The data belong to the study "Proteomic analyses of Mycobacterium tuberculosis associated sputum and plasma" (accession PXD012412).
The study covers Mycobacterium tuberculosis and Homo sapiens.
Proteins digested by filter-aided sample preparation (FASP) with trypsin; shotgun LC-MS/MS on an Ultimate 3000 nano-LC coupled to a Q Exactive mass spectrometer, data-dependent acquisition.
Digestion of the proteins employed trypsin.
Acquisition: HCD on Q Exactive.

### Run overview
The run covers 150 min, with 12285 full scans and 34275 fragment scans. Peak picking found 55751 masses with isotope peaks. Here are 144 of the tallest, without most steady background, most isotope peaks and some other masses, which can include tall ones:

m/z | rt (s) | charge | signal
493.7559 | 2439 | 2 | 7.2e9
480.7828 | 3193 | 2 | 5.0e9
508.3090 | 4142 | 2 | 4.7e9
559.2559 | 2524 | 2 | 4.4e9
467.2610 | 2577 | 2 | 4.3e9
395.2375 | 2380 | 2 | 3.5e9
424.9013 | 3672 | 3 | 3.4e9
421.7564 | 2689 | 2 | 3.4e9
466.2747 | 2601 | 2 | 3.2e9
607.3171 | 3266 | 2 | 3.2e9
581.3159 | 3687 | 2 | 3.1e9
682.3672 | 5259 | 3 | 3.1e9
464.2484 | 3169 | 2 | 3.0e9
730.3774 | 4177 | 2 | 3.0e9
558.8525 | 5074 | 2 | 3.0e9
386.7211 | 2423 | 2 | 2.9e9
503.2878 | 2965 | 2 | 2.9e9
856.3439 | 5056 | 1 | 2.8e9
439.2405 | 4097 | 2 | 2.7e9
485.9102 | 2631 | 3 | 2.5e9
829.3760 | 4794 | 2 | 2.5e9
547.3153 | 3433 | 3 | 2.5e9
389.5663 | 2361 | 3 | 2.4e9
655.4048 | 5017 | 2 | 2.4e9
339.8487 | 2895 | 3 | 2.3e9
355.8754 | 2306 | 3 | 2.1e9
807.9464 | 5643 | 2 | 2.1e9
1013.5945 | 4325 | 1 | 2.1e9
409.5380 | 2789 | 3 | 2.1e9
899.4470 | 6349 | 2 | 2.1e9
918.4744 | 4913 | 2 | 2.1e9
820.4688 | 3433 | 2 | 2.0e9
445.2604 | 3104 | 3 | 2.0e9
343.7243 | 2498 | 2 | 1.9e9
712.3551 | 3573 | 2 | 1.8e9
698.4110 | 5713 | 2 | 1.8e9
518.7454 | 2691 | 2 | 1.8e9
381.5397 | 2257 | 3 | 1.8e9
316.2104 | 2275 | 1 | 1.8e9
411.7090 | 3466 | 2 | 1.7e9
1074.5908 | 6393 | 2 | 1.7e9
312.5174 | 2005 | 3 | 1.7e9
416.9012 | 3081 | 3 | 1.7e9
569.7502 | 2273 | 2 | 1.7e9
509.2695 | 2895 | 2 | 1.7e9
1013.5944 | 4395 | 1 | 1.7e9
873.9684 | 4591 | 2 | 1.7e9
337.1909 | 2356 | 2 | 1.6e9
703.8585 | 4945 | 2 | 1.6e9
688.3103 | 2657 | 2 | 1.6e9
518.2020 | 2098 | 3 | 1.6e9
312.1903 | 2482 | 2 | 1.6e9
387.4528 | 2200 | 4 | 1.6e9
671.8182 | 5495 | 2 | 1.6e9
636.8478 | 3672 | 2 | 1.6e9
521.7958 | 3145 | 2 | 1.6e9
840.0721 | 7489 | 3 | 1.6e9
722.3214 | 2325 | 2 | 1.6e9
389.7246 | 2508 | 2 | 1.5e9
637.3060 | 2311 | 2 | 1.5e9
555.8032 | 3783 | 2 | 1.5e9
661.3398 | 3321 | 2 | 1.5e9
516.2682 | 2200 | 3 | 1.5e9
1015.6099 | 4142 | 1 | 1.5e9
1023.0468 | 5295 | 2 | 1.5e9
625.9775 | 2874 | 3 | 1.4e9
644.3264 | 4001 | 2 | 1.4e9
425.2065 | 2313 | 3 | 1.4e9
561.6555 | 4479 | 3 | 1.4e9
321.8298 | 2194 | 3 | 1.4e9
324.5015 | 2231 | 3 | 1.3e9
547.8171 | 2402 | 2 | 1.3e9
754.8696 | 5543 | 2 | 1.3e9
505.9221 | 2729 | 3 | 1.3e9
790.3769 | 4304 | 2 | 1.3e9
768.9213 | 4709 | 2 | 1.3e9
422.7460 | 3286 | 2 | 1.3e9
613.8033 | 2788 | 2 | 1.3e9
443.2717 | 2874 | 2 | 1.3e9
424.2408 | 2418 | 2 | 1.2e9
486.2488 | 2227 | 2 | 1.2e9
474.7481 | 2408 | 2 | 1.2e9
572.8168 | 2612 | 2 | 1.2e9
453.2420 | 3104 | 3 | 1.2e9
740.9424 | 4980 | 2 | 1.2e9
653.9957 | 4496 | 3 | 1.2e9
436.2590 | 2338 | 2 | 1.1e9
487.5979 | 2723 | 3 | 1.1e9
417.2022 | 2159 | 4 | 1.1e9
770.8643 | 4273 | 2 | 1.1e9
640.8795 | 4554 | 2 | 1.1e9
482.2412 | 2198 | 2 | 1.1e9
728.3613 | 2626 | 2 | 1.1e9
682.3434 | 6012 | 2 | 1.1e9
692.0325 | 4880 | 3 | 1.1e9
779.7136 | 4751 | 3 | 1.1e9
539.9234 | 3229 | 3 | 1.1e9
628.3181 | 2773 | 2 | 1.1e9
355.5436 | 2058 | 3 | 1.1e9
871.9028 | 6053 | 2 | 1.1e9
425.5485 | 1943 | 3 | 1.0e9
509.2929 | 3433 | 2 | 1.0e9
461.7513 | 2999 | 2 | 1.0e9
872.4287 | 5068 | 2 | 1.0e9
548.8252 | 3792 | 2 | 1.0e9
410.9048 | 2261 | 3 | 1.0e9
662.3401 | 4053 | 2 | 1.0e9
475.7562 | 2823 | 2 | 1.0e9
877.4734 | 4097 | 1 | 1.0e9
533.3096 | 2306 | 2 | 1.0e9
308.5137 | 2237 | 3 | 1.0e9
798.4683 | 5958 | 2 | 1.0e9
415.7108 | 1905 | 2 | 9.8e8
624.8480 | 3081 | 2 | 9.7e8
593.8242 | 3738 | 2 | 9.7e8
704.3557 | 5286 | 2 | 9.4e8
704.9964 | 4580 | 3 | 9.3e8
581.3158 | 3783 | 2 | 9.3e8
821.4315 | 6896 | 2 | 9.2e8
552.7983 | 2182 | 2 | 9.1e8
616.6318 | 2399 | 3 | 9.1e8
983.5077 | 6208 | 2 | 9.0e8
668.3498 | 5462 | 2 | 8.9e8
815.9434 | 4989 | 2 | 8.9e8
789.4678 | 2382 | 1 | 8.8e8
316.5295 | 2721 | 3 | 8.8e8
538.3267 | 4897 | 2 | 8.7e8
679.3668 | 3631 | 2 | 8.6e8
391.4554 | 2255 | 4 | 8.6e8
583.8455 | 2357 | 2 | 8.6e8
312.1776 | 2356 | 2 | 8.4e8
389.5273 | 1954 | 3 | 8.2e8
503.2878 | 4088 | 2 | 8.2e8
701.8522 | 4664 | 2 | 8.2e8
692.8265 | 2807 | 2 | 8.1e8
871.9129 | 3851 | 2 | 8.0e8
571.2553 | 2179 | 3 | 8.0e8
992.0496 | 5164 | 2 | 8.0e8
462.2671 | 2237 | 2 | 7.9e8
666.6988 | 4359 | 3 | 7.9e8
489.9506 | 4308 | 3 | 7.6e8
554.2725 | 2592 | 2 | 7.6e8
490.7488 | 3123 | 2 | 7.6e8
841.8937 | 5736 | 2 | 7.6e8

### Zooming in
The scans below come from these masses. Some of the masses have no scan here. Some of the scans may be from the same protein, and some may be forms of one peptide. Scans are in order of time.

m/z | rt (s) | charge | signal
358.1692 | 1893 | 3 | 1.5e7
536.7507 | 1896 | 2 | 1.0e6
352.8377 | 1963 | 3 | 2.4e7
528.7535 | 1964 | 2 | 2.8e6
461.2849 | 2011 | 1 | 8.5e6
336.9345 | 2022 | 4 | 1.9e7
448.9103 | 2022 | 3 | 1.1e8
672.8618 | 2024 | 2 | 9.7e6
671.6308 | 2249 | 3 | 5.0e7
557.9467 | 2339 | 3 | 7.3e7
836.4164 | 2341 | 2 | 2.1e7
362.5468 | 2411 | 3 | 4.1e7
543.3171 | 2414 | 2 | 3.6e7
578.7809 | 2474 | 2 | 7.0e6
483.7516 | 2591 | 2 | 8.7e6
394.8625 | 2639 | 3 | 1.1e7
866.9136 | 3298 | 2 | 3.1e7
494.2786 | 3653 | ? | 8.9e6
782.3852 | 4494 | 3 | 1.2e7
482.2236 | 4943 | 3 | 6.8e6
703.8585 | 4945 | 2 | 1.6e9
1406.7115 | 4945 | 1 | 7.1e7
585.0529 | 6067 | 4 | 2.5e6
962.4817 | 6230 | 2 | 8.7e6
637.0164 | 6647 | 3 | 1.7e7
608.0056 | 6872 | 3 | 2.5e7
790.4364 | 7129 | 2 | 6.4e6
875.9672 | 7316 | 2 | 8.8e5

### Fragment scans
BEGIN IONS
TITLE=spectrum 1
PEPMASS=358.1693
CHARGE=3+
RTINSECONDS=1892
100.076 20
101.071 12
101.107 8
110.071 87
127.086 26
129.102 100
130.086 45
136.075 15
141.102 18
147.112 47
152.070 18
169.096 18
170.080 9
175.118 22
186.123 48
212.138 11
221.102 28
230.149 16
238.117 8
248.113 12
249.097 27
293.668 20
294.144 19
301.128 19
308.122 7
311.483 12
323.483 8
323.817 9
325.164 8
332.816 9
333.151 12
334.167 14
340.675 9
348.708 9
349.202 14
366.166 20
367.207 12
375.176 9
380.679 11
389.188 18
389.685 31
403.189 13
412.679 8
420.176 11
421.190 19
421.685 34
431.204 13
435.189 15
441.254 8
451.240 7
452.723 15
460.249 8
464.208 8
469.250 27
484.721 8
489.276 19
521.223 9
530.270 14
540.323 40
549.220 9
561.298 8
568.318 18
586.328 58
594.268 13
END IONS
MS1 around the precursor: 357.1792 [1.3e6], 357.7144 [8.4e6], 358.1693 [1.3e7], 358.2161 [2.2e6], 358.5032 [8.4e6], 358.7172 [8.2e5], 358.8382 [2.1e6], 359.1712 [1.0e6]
Candidate sequences:
1. NVQHYHM[Oxidation]K: 0.99
From: Peptidoglycan recognition protein 1 (PGLYRP1, O75594)
Annotated peaks: imm Q (101.071), imm K (101.107), imm H (110.071), y1-18 (129.102), y1-17 (130.086), imm Y (136.075), y1 (147.112), a2 (186.123), y2-64 (230.149), y2 (294.144), y5-64^2 (334.167), y5^2 (366.166), y3-64 (367.207), y6-17^2 (421.685), y3 (431.204), y4-64 (530.270), y4 (594.268)

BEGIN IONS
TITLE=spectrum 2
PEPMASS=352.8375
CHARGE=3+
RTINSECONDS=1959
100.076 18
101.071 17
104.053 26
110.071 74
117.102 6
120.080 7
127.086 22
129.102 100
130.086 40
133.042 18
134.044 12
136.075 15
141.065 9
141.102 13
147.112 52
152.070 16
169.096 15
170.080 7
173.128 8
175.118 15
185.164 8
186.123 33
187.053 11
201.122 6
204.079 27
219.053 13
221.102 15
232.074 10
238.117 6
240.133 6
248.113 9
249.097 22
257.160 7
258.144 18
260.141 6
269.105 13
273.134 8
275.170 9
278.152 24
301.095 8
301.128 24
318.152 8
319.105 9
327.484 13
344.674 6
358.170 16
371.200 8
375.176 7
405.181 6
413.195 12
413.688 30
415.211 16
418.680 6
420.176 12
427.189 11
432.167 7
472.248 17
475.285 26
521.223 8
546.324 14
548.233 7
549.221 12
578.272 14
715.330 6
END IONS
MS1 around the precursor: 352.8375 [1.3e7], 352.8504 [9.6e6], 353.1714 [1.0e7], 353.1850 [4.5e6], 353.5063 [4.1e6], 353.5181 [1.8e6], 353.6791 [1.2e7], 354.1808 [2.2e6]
Against scan 1, this peptide measures about 16.00 Da lighter. Recurring here: that scan's y1. Moved by the same mass, divided by the ion's charge: that scan's y2 to 278.152, y3 to 415.211, y4 to 578.272, y5^2 to 358.170.
Candidate sequences:
1. NVQHYHMK: 0.99
From: Peptidoglycan recognition protein 1 (PGLYRP1, O75594)
Annotated peaks: imm Q (101.071), imm M (104.053), imm H (110.071), y1-18 (129.102), y1-17 (130.086), imm Y (136.075), y1 (147.112), a2 (186.123), y2-18 (260.141), y2 (278.152), y5^2 (358.170), y6-17^2 (413.688), y3 (415.211), int. YHM (432.167), y4 (578.272), y5 (715.330)

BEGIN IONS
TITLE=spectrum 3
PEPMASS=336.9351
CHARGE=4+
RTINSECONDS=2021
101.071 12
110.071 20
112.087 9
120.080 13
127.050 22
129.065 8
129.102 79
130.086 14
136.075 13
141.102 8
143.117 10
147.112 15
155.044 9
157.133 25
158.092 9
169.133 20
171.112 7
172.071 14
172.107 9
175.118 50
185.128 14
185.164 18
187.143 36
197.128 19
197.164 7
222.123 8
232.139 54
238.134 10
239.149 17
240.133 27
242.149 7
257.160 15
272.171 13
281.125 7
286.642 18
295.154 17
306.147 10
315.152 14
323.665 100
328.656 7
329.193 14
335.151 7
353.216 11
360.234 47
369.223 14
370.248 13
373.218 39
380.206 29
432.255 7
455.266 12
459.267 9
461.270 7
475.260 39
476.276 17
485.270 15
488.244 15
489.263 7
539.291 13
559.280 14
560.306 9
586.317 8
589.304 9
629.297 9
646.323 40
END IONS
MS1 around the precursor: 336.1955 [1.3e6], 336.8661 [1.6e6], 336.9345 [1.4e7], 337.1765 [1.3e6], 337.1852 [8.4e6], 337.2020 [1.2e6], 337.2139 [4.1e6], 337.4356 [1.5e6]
Candidate sequences:
1. KQLDTLGNDKGR: 0.99
From: Keratin, type II cytoskeletal 4 (KRT4, P19013) (or a close relative), a common contaminant
Annotated peaks: imm Q (101.071), imm R-17 (112.087), b2-18^2 (120.080), int. LG-28 (143.117), y1-17 (158.092), int. LG (171.112), int. GN (172.071), y3-17^2 (172.107), y1 (175.118), y2 (232.139), y4^2 (238.134), b2-18 (239.149), b2-17 (240.133), int. QL (242.149), b2 (257.160), y5-17^2 (286.642), y5^2 (295.154), y6-17^2 (315.152), y6^2 (323.665), b3-17 (353.216), y3 (360.234), y7^2 (380.206), y4 (475.260), b4 (485.270), y9^2 (488.244), b5 (586.317), y5 (589.304), y6-17 (629.297), y6 (646.323)

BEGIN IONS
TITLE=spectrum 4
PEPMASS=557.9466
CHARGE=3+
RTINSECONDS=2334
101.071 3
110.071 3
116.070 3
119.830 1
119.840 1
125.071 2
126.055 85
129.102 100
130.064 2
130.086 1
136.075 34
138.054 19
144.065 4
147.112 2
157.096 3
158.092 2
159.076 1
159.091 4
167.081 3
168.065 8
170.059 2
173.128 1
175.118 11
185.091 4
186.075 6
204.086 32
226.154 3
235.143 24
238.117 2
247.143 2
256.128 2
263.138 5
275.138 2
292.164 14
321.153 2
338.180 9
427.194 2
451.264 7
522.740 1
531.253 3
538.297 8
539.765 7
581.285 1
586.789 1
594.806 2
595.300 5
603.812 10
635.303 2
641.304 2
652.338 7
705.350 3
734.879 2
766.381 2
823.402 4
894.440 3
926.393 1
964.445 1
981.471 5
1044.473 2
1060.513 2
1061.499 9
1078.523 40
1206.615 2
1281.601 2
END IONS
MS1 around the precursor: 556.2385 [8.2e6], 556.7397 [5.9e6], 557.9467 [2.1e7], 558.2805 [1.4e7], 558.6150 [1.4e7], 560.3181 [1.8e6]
Candidate sequences: not identified

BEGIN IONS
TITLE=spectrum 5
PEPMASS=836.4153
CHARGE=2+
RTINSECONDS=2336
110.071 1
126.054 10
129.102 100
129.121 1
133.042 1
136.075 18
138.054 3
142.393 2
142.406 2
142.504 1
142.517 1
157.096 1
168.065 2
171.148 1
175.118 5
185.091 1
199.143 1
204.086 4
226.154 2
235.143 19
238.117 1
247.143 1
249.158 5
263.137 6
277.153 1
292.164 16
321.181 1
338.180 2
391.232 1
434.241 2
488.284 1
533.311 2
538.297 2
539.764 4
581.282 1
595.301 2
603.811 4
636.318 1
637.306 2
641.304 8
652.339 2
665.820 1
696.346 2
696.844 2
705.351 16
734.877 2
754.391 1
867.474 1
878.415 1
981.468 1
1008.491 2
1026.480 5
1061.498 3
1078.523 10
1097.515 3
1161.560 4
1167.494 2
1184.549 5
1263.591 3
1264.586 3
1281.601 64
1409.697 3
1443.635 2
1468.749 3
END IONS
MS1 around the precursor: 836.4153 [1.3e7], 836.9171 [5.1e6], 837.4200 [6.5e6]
Candidate sequences:
1. VYKPSAGN[HexNAc]NSLYR: 0.85
From: Beta-2-glycoprotein 1 (APOH, P02749)
Annotated peaks: imm Y (136.075), int. PS-28 (157.096), y1 (175.118), int. PS (185.091), int. KP (226.154), a2 (235.143), int. LY-28 (249.158), b2 (263.137), int. LY (277.153), int. YK (292.164), y2 (338.180), b3 (391.232), y3-17 (434.241), b4 (488.284), y4 (538.297), y10^2 (641.304), y5 (652.339), y11-18^2 (696.346), y11-17^2 (696.844), y11^2 (705.351), y7 (1026.480), y8 (1097.515), y9 (1184.549), y10-18 (1263.591), y10-18 M+1 (1264.586), y10 (1281.601), y11 (1409.697)

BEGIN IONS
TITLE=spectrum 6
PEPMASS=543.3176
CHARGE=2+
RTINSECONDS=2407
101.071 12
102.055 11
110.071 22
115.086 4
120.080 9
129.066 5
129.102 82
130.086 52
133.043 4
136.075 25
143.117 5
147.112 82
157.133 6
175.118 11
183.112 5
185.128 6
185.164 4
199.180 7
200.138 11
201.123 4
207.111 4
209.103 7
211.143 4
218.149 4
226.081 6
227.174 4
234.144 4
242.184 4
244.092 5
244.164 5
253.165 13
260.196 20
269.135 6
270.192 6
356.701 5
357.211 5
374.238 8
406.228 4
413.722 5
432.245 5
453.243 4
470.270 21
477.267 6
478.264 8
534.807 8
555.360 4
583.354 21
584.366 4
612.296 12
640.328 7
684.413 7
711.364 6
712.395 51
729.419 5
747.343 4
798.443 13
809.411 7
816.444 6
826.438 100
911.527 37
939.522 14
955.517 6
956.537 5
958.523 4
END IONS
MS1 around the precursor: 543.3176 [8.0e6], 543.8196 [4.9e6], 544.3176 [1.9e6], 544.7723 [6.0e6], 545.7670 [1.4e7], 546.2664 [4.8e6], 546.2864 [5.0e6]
Candidate sequences:
1. LRAEIENIK: 0.99
From: Keratin, type II cytoskeletal 4 (KRT4, P19013) (or a close relative), a common contaminant
Annotated peaks: imm E (102.055), y1-18 (129.102), y1-17 (130.086), y1 (147.112), int. EN-18 (226.081), y2-18 (242.184), int. EN (244.092), b2-17 (253.165), y2 (260.196), b2 (270.192), b6^2 (356.701), y3-17 (357.211), y3 (374.238), b7^2 (413.722), b4-17 (453.243), b4 (470.270), y8-17^2 (478.264), precursor-17^2 (534.807), a5 (555.360), b5 (583.354), b6 (712.395), a7 (798.443), b7-17 (809.411), y7 (816.444), b7 (826.438), a8 (911.527), b8 (939.522), y8-17 (955.517)

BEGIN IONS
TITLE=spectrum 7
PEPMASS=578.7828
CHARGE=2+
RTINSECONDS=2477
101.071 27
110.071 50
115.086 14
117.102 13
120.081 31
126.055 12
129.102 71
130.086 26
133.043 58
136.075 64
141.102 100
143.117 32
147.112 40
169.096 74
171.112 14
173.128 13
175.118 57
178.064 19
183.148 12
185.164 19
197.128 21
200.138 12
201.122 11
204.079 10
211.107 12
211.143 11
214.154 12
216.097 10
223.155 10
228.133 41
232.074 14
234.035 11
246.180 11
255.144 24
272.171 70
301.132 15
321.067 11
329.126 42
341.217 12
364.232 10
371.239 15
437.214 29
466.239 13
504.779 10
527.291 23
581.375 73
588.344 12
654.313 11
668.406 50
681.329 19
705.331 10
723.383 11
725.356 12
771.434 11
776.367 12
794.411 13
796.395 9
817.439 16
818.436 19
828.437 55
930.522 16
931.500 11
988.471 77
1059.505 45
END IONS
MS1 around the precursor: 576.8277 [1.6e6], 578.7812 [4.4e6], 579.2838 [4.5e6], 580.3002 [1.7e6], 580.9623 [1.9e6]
Candidate sequences:
1. PAC[Carbamidomethyl]C[Carbamidomethyl]SPIVPR: 0.99
From: Peptidoglycan recognition protein 1 (PGLYRP1, O75594)
Annotated peaks: imm C(cam) (133.043), a2 (141.102), b2 (169.096), y1 (175.118), int. PI-28 (183.148), int. VP (197.128), int. AC[Carbamidomethyl]-28 (204.079), int. PI (211.143), int. AC[Carbamidomethyl] (232.074), y2-17 (255.144), y2 (272.171), a3 (301.132), int. C[Carbamidomethyl]C[Carbamidomethyl] (321.067), b3 (329.126), y3 (371.239), y5 (581.375), y6 (668.406), y7 (828.437), y8 (988.471), y9 (1059.505)

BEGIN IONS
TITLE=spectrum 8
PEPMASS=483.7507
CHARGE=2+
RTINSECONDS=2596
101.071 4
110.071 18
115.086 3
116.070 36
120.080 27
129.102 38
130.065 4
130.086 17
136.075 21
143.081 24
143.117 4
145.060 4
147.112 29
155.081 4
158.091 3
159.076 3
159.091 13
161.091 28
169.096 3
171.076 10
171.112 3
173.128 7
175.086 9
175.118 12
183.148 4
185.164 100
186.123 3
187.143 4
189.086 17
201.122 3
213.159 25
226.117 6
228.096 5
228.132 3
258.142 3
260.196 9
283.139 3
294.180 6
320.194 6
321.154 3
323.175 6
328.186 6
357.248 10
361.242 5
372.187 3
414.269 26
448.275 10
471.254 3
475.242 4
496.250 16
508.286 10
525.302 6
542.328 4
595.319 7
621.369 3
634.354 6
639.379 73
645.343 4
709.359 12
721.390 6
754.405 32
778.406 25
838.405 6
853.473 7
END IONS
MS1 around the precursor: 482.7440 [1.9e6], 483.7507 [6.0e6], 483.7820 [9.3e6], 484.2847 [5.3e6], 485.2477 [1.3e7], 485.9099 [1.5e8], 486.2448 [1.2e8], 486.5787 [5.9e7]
Candidate sequences:
1. STGSWSTLK: 0.90
Annotated peaks: y1-18 (129.102), y1-17 (130.086), y1 (147.112), imm W (159.091), a2 (161.091), b2-18 (171.076), b2 (189.086), b3-18 (228.096), y2 (260.196), y3 (361.242), y4 (448.275), y5 (634.354), y6 (721.390), y7 (778.406)

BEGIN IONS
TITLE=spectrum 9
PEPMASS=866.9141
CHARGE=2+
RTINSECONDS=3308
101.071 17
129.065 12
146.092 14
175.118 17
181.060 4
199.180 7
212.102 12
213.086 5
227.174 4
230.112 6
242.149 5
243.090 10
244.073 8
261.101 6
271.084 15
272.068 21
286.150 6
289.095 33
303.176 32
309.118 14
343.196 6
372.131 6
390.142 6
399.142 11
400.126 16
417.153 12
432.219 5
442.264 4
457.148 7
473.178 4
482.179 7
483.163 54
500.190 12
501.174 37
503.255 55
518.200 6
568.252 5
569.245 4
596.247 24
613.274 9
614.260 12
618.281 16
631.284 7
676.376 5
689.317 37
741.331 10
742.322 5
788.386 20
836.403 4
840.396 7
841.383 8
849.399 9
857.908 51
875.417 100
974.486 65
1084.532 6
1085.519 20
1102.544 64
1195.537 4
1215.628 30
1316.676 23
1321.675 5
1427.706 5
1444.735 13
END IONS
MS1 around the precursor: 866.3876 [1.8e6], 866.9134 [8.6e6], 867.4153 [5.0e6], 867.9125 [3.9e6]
Candidate sequences:
1. QC[Carbamidomethyl]QTLQVSVADAEQR: 0.99
From: Keratin, type II cytoskeletal 4 (KRT4, P19013) (or a close relative), a common contaminant
Annotated peaks: a1 (101.071), y1 (175.118), int. QT-18 (212.102), int. QT (230.112), int. LQ (242.149), a2 (261.101), b2-18 (271.084), b2-17 (272.068), y2-17 (286.150), b2 (289.095), y2 (303.176), int. QTL (343.196), int. C[Carbamidomethyl]QT-18 (372.131), int. C[Carbamidomethyl]QT (390.142), b3-18 (399.142), b3-17 (400.126), b3 (417.153), y3 (432.219), int. TLQV (442.264), b4-18 (500.190), b4-17 (501.174), y4 (503.255), b4 (518.200), b5-18 (613.274), b5-17 (614.260), y5 (618.281), b5 (631.284), y6 (689.317), b6-18 (741.331), b6-17 (742.322), y7 (788.386), b7-18 (840.396), b7-17 (841.383), precursor-18^2 (857.908), y8 (875.417), y9 (974.486), y10-18 (1084.532), y10-17 (1085.519), y10 (1102.544), y11 (1215.628), y12 (1316.676), y13-17 (1427.706), y13 (1444.735)

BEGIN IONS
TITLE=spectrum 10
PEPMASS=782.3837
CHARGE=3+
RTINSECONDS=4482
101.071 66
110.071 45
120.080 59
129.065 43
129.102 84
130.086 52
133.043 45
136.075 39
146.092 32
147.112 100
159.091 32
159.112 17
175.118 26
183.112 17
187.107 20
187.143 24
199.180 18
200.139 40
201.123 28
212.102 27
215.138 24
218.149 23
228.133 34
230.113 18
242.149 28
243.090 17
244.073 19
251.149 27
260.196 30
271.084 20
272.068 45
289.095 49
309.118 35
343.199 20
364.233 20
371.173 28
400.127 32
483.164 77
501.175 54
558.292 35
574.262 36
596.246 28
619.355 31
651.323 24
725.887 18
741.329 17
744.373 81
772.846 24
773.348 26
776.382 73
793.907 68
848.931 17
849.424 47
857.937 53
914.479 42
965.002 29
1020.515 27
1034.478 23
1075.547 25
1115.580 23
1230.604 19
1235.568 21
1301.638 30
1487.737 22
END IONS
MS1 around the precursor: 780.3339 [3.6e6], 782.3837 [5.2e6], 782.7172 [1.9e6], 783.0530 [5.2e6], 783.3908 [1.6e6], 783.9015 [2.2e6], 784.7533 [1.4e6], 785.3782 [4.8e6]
Against scan 9, the neutral mass is about 612.32 Da heavier. Recurring here: that scan's b2. Moved by the same mass: that scan's y4 to 1115.580 (y10 here), y5 to 1230.604 (y11 here), y8 to 1487.737 (y14 here).
Candidate sequences:
1. QC[Carbamidomethyl]QTLQVSVADAEQRGENALK: 0.99
From: Keratin, type II cytoskeletal 4 (KRT4, P19013) (or a close relative), a common contaminant
Annotated peaks: a1 (101.071), y1-18 (129.102), y1-17 (130.086), imm C(cam) (133.043), y1 (147.112), int. VS-28 (159.112), int. VS (187.107), int. TL-28 (187.143), int. QV-28 (200.139), int. QT-18 (212.102), int. TL (215.138), int. QV (228.133), int. QT (230.113), int. LQ (242.149), y2 (260.196), b2-18 (271.084), b2-17 (272.068), b2 (289.095), int. QTL (343.199), b3-17 (400.127), b4-17 (501.175), y10^2 (558.292), y12^2 (651.323), b6-18 (741.329), y14^2 (744.373), precursor-18^3 (776.382), y15^2 (793.907), y16-18^2 (848.931), y16-17^2 (849.424), y16^2 (857.937), y17^2 (914.479), y18^2 (965.002), y19-17^2 (1020.515), b19-18^2 (1034.478), y10 (1115.580), y11 (1230.604), y14 (1487.737)

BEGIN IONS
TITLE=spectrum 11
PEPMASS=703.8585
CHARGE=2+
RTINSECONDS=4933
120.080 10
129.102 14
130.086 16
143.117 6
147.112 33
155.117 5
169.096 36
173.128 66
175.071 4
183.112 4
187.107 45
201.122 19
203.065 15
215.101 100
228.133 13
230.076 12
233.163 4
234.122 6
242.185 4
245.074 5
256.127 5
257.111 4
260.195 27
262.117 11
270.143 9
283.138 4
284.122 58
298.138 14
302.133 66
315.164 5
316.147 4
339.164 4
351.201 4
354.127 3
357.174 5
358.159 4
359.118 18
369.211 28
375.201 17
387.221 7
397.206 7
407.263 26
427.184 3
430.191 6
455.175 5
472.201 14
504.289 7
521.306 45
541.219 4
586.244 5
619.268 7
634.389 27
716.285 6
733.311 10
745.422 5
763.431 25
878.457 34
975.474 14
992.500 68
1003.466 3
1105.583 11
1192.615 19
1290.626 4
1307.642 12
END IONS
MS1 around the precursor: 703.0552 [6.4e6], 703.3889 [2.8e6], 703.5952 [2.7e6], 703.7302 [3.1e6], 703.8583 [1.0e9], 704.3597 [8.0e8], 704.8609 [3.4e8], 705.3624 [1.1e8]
Candidate sequences:
1. VDSLNDEINFLK: 0.99
From: Keratin, type II cytoskeletal 4 (KRT4, P19013) (or a close relative), a common contaminant
Annotated peaks: imm F (120.080), y1-18 (129.102), y1-17 (130.086), y1 (147.112), int. SL-28 (173.128), int. DS-28 (175.071), int. SL-18 (183.112), a2 (187.107), int. SL (201.122), int. DS (203.065), b2 (215.101), int. LN (228.133), int. ND (230.076), int. NF-28 (234.122), y2-18 (242.185), int. DE (245.074), y2 (260.195), int. NF (262.117), b3-18 (284.122), int. DSL-18 (298.138), b3 (302.133), int. SLN (315.164), int. DSL (316.147), int. EIN-18 (339.164), int. EIN (357.174), int. DEI (358.159), int. NDE (359.118), int. INF (375.201), b4-18 (397.206), y3 (407.263), int. DSLN (430.191), int. LNDE (472.201), y4 (521.306), y5 (634.389), y6-18 (745.422), y6 (763.431), y7 (878.457), y8-17 (975.474), y8 (992.500), y9 (1105.583), y10 (1192.615), y11 (1307.642)

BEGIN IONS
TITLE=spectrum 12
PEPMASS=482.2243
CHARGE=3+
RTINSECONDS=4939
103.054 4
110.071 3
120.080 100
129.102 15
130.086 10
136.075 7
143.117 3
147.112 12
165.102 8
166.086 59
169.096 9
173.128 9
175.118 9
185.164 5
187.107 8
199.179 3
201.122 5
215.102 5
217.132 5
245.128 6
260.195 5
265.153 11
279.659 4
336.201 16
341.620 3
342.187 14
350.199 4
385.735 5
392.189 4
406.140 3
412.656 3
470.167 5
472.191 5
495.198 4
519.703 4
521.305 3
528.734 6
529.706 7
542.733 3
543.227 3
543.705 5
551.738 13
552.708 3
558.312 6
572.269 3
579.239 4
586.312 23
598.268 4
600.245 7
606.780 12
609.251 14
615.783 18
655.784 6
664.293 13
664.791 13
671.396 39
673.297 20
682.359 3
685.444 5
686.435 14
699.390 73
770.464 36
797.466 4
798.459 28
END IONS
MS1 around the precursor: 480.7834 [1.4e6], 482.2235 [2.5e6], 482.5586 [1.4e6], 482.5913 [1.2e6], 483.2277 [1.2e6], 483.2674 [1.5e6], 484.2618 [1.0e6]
Relative to scan 11, this peptide measures about 37.95 Da heavier. The peaks in common include that scan's b2, y1, y2 and y4.
Candidate sequences:
1. VDSLNDEINFLK plus a calcium ion in place of two protons (+37.947 Da), site not determined: 0.90
From: Keratin, type II cytoskeletal 4 (KRT4, P19013) (or a close relative), a common contaminant
Annotated peaks: imm F (120.080), y1-18 (129.102), y1-17 (130.086), y1 (147.112), a2 (187.107), b2 (215.102), y2 (260.195), y4 (521.305), y9^2 (572.269), y10-18^2 (606.780), y10^2 (615.783), y11-18^2 (664.293), y11-17^2 (664.791), y11^2 (673.297)

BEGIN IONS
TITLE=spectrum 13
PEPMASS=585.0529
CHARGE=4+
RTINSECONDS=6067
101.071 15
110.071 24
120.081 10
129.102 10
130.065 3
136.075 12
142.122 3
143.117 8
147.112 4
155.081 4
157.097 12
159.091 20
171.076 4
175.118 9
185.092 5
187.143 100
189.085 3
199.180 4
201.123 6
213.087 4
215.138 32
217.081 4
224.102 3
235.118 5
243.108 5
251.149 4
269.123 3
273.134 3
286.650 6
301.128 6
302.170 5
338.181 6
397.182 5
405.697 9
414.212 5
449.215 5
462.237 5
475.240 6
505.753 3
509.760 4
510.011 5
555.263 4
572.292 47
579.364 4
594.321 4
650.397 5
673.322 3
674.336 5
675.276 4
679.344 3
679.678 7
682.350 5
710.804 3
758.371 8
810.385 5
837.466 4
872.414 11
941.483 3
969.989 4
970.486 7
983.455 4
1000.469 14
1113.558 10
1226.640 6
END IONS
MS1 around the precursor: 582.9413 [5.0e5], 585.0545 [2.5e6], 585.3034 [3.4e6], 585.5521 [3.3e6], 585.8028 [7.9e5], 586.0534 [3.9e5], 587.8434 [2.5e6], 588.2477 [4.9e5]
Candidate sequences:
1. TLSPGNQLYHLIQNWPHYR: 0.99
From: Peptidoglycan recognition protein 1 (PGLYRP1, O75594)
Annotated peaks: imm Q (101.071), imm H (110.071), imm Y (136.075), int. PG (155.081), int. SP-28 (157.097), imm W (159.091), y1 (175.118), int. SP (185.092), a2 (187.143), int. LS (201.123), b2 (215.138), int. PH (235.118), int. NQ (243.108), int. HL (251.149), int. PGN (269.123), int. YH-28 (273.134), y4^2 (286.650), int. YH (301.128), b3 (302.170), y2 (338.181), int. PGNQ (397.182), int. LYH (414.212), y3 (475.240), y16^4 (509.760), y16^4 M+1 (510.011), y4-17 (555.263), y4 (572.292), y16^3 (679.344), y16^3 M+1 (679.678), y10^2 (682.350), y5 (758.371), y6 (872.414), y14^2 (941.483), y15^2 (969.989), y15^2 M+1 (970.486), y7 (1000.469), y8 (1113.558), y9 (1226.640)

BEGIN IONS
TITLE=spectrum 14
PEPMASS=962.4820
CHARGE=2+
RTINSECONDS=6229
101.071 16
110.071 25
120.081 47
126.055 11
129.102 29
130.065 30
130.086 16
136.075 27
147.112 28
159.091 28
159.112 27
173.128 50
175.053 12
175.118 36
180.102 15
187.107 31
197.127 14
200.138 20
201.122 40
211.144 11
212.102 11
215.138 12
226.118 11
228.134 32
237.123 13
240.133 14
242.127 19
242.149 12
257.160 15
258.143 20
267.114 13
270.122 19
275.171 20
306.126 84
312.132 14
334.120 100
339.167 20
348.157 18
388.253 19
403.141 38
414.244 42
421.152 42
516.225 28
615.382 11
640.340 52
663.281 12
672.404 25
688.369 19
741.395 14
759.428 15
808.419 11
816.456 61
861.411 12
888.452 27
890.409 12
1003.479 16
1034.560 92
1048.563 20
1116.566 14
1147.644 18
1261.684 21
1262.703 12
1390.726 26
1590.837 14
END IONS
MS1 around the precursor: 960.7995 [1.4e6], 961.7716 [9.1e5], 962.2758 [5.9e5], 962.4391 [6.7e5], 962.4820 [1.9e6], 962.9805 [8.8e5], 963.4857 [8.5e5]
Candidate sequences:
1. M[Oxidation]WSIENIAFGSGGGLLQK: 0.98
From: Nicotinamide phosphoribosyltransferase (NAMPT, P43490)
Annotated peaks: imm Q (101.071), imm F (120.081), y1-18 (129.102), y1-17 (130.086), y1 (147.112), imm W (159.091), int. SI-28 (173.128), int. NI-28 (200.138), int. SI (201.122), int. NI (228.134), int. LQ (242.149), y2-18 (257.160), y2-17 (258.143), b2-64 (270.122), y2 (275.171), a2 (306.126), b2 (334.120), y3 (388.253), b3-18 (403.141), b3 (421.152), b4-18 (516.225), y6 (615.382), b5 (663.281), y7 (672.404), y8 (759.428), y9 (816.456), b7 (890.409), y11 (1034.560), y12 (1147.644), y13 (1261.684), y14 (1390.726), y16 (1590.837)

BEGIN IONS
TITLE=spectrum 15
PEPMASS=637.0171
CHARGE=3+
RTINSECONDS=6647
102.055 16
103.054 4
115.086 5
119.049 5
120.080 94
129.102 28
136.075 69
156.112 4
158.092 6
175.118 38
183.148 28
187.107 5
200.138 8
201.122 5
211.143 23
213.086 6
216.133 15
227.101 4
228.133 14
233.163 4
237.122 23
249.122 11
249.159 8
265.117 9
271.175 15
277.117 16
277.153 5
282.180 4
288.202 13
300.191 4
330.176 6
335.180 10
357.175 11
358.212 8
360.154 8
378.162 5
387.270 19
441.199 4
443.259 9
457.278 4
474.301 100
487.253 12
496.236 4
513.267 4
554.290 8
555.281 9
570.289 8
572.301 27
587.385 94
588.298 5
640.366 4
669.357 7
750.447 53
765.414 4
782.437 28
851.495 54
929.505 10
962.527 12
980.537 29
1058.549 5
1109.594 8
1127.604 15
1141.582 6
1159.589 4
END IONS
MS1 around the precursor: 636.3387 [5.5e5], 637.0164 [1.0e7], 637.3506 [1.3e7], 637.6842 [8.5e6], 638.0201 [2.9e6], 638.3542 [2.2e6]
Candidate sequences:
1. SKNLEPLFETYLSVLR: 0.98
From: Keratin, type II cytoskeletal 4 (KRT4, P19013) (or a close relative), a common contaminant
Annotated peaks: imm E (102.055), imm F (120.080), imm Y (136.075), y1-17 (158.092), y1 (175.118), int. PL-28 (183.148), int. SV (187.107), int. NL-28 (200.138), int. LS (201.122), int. PL (211.143), b2 (216.133), int. EP (227.101), int. NL (228.133), int. TY-28 (237.122), int. FE-28 (249.122), int. YL-28 (249.159), int. TY (265.117), y2-17 (271.175), int. FE (277.117), int. YL (277.153), int. LSV-18 (282.180), y2 (288.202), int. LSV (300.191), b3 (330.176), b6^2 (335.180), int. NLE (357.175), int. PLF (358.212), int. FET-18 (360.154), int. FET (378.162), y3 (387.270), b4 (443.259), y4-17 (457.278), y4 (474.301), int. EPLF (487.253), b5-18 (554.290), b5 (572.301), y5 (587.385), int. PLFET (588.298), b6 (669.357), y6 (750.447), b7-17 (765.414), b7 (782.437), y7 (851.495), b8 (929.505), y8-18 (962.527), y8 (980.537), b9 (1058.549), y9-18 (1109.594), y9 (1127.604), b10-18 (1141.582), b10 (1159.589)

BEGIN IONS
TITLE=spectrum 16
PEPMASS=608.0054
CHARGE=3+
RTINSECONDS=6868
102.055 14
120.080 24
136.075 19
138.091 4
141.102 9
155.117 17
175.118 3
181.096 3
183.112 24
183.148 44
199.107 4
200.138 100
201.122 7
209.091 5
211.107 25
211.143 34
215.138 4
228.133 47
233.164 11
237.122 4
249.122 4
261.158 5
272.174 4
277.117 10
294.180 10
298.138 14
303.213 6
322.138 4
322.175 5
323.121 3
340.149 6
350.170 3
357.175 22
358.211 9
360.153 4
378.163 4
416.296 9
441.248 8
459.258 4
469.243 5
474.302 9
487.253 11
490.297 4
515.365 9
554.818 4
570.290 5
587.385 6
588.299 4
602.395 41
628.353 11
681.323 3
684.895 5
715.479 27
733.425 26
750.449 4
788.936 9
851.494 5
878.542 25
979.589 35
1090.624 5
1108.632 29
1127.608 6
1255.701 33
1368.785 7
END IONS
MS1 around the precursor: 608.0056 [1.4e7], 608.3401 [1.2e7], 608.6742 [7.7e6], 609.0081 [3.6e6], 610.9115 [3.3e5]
Candidate sequences:
1. NLEPLFETYLSVLRK: 0.99
From: Keratin, type II cytoskeletal 4 (KRT4, P19013) (or a close relative), a common contaminant
Annotated peaks: imm E (102.055), imm F (120.080), imm Y (136.075), int. LS-18 (183.112), int. PL-28 (183.148), a2 (200.138), int. LS (201.122), b2-17 (211.107), int. PL (211.143), b2 (228.133), int. LF-28 (233.164), int. FE-28 (249.122), int. LF (261.158), int. FE (277.117), y2 (303.213), b3-17 (340.149), b3 (357.175), int. PLF (358.211), int. FET-18 (360.153), int. FET (378.163), y3 (416.296), int. EPLF (487.253), y8^2 (490.297), y4 (515.365), y9^2 (554.818), int. PLFET (588.299), y5 (602.395), y10^2 (628.353), y11^2 (684.895), y6 (715.479), y12^2 (733.425), y13-18^2 (788.936), y7 (878.542), y8 (979.589), y9-18 (1090.624), y9 (1108.632), y10 (1255.701), y11 (1368.785)

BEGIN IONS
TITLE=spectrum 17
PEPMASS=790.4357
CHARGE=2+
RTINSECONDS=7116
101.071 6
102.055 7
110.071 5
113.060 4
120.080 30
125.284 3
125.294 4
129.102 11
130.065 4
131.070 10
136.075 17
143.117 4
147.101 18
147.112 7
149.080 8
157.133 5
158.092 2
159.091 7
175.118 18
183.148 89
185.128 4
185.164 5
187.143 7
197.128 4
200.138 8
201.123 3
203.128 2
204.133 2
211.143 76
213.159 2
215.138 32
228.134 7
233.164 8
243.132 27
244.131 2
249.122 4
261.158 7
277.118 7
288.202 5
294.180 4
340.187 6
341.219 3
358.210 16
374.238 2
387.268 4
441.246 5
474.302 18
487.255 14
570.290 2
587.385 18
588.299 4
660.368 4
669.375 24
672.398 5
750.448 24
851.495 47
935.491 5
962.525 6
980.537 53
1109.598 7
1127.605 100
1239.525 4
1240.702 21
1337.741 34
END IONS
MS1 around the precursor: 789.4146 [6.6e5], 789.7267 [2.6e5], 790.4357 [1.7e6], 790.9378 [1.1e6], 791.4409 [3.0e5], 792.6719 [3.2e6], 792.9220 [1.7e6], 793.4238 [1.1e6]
Against scan 15, the neutral mass is about 329.17 Da lighter. Shared peaks include scan 15's y2, y3, y4, y5, y6, y7, y8 and y9. Moved by the same mass: that scan's b5 to 243.132 (b2 here), b6 to 340.187 (b3 here).
Candidate sequences:
1. LEPLFETYLSVLR: 0.99
From: Keratin, type II cytoskeletal 4 (KRT4, P19013) (or a close relative), a common contaminant
Annotated peaks: imm E (102.055), imm F (120.080), imm Y (136.075), y1-17 (158.092), y1 (175.118), int. PL-28 (183.148), int. VL-28 (185.164), int. LS (201.123), int. PL (211.143), int. VL (213.159), a2 (215.138), int. LF-28 (233.164), b2 (243.132), int. FE-28 (249.122), int. LF (261.158), int. FE (277.118), y2 (288.202), b3 (340.187), int. PLF (358.210), y3 (387.268), y4 (474.302), int. EPLF (487.255), y5 (587.385), int. PLFET (588.299), y11-18^2 (660.368), y11^2 (669.375), y6 (750.448), y7 (851.495), y8-18 (962.525), y8 (980.537), y9-18 (1109.598), y9 (1127.605), y11 (1337.741)

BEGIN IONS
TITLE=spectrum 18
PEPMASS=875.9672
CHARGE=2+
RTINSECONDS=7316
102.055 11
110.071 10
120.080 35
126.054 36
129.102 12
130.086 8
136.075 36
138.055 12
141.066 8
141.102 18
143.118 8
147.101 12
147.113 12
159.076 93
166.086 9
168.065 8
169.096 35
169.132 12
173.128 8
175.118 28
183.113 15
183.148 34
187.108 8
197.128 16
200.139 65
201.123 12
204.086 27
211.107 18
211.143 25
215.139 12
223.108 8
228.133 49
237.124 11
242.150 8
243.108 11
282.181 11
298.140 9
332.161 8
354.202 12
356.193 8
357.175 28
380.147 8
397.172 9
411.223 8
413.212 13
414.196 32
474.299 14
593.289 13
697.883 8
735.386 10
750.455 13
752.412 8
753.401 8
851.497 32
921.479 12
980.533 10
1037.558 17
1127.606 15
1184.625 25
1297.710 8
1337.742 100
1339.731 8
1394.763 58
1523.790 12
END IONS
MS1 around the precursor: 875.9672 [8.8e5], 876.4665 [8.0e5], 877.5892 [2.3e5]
Against scan 16, this peptide measures about 71.07 Da lighter. Shared peaks include that scan's b2 and b3. Moved by the same mass, divided by the ion's charge: scan 16's y9 to 1037.558 (y8 here), y10 to 1184.625 (y9 here), y11 to 1297.710 (y10 here), y12^2 to 697.883 (y11^2 here).
Candidate sequences:
1. NLEPLFE[Carbamidomethyl]TYLSVLR: 0.75
From: Keratin, type II cytoskeletal 4 (KRT4, P19013) (or a close relative), a common contaminant, if the peptide is right
Annotated peaks: imm E (102.055), imm F (120.080), imm Y (136.075), y1 (175.118), a2 (200.139), b2-17 (211.107), b2 (228.133), b3 (357.175), y4 (474.299), y11^2 (697.883), y6 (750.455), y12-18^2 (753.401), y7 (851.497), y8 (1037.558), y9 (1184.625), y10 (1297.710), y11 (1394.763)

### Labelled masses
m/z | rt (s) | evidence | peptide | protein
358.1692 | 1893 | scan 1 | NVQHYHM[Oxidation]K | PGLYRP1
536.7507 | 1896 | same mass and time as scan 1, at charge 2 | NVQHYHM[Oxidation]K | PGLYRP1
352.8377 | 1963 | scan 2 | NVQHYHMK | PGLYRP1
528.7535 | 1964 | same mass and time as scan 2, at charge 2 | NVQHYHMK | PGLYRP1
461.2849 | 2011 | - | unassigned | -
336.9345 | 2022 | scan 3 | KQLDTLGNDKGR | KRT4 (or a close relative), a contaminant
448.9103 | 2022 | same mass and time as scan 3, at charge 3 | KQLDTLGNDKGR | KRT4 (or a close relative), a contaminant
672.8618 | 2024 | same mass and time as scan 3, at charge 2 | KQLDTLGNDKGR | KRT4 (or a close relative), a contaminant
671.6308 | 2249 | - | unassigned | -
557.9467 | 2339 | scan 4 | unassigned | -
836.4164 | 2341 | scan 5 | VYKPSAGN[HexNAc]NSLYR | APOH
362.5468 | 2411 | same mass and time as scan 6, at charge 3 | LRAEIENIK | KRT4 (or a close relative), a contaminant
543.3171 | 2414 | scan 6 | LRAEIENIK | KRT4 (or a close relative), a contaminant
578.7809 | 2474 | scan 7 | PAC[Carbamidomethyl]C[Carbamidomethyl]SPIVPR | PGLYRP1
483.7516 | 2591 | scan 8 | STGSWSTLK | -
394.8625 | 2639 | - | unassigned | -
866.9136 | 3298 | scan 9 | QC[Carbamidomethyl]QTLQVSVADAEQR | KRT4 (or a close relative), a contaminant
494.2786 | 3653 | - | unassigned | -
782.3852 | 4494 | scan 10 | QC[Carbamidomethyl]QTLQVSVADAEQRGENALK | KRT4 (or a close relative), a contaminant
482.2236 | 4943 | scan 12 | VDSLNDEINFLK + a calcium ion in place of two protons (+37.947 Da) (site open) | KRT4 (or a close relative), a contaminant
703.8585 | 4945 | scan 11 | VDSLNDEINFLK | KRT4 (or a close relative), a contaminant
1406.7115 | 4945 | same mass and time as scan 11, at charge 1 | VDSLNDEINFLK | KRT4 (or a close relative), a contaminant
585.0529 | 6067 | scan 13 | TLSPGNQLYHLIQNWPHYR | PGLYRP1
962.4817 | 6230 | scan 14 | M[Oxidation]WSIENIAFGSGGGLLQK | NAMPT
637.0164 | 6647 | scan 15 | SKNLEPLFETYLSVLR | KRT4 (or a close relative), a contaminant
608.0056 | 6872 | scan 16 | NLEPLFETYLSVLRK | KRT4 (or a close relative), a contaminant
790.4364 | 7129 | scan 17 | LEPLFETYLSVLR | KRT4 (or a close relative), a contaminant
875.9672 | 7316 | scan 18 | NLEPLFE[Carbamidomethyl]TYLSVLR (uncertain) | KRT4 (or a close relative), a contaminant, if the peptide is right

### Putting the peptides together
- Scans 1, 2, 7 and 13: 3 peptides of Peptidoglycan recognition protein 1 (PGLYRP1, O75594). These scans cover residues 27-36, 79-86 and 176-194 of its 196 residues.
- Scans 3, 6, 9, 10, 11, 12, 15, 16 and 17: 8 peptides of Keratin, type II cytoskeletal 4 (KRT4, P19013), a common contaminant. These scans cover residues 181-208, 262-273, 365-373 and 375-395 of its 520 residues. Scan 18 may belong here too.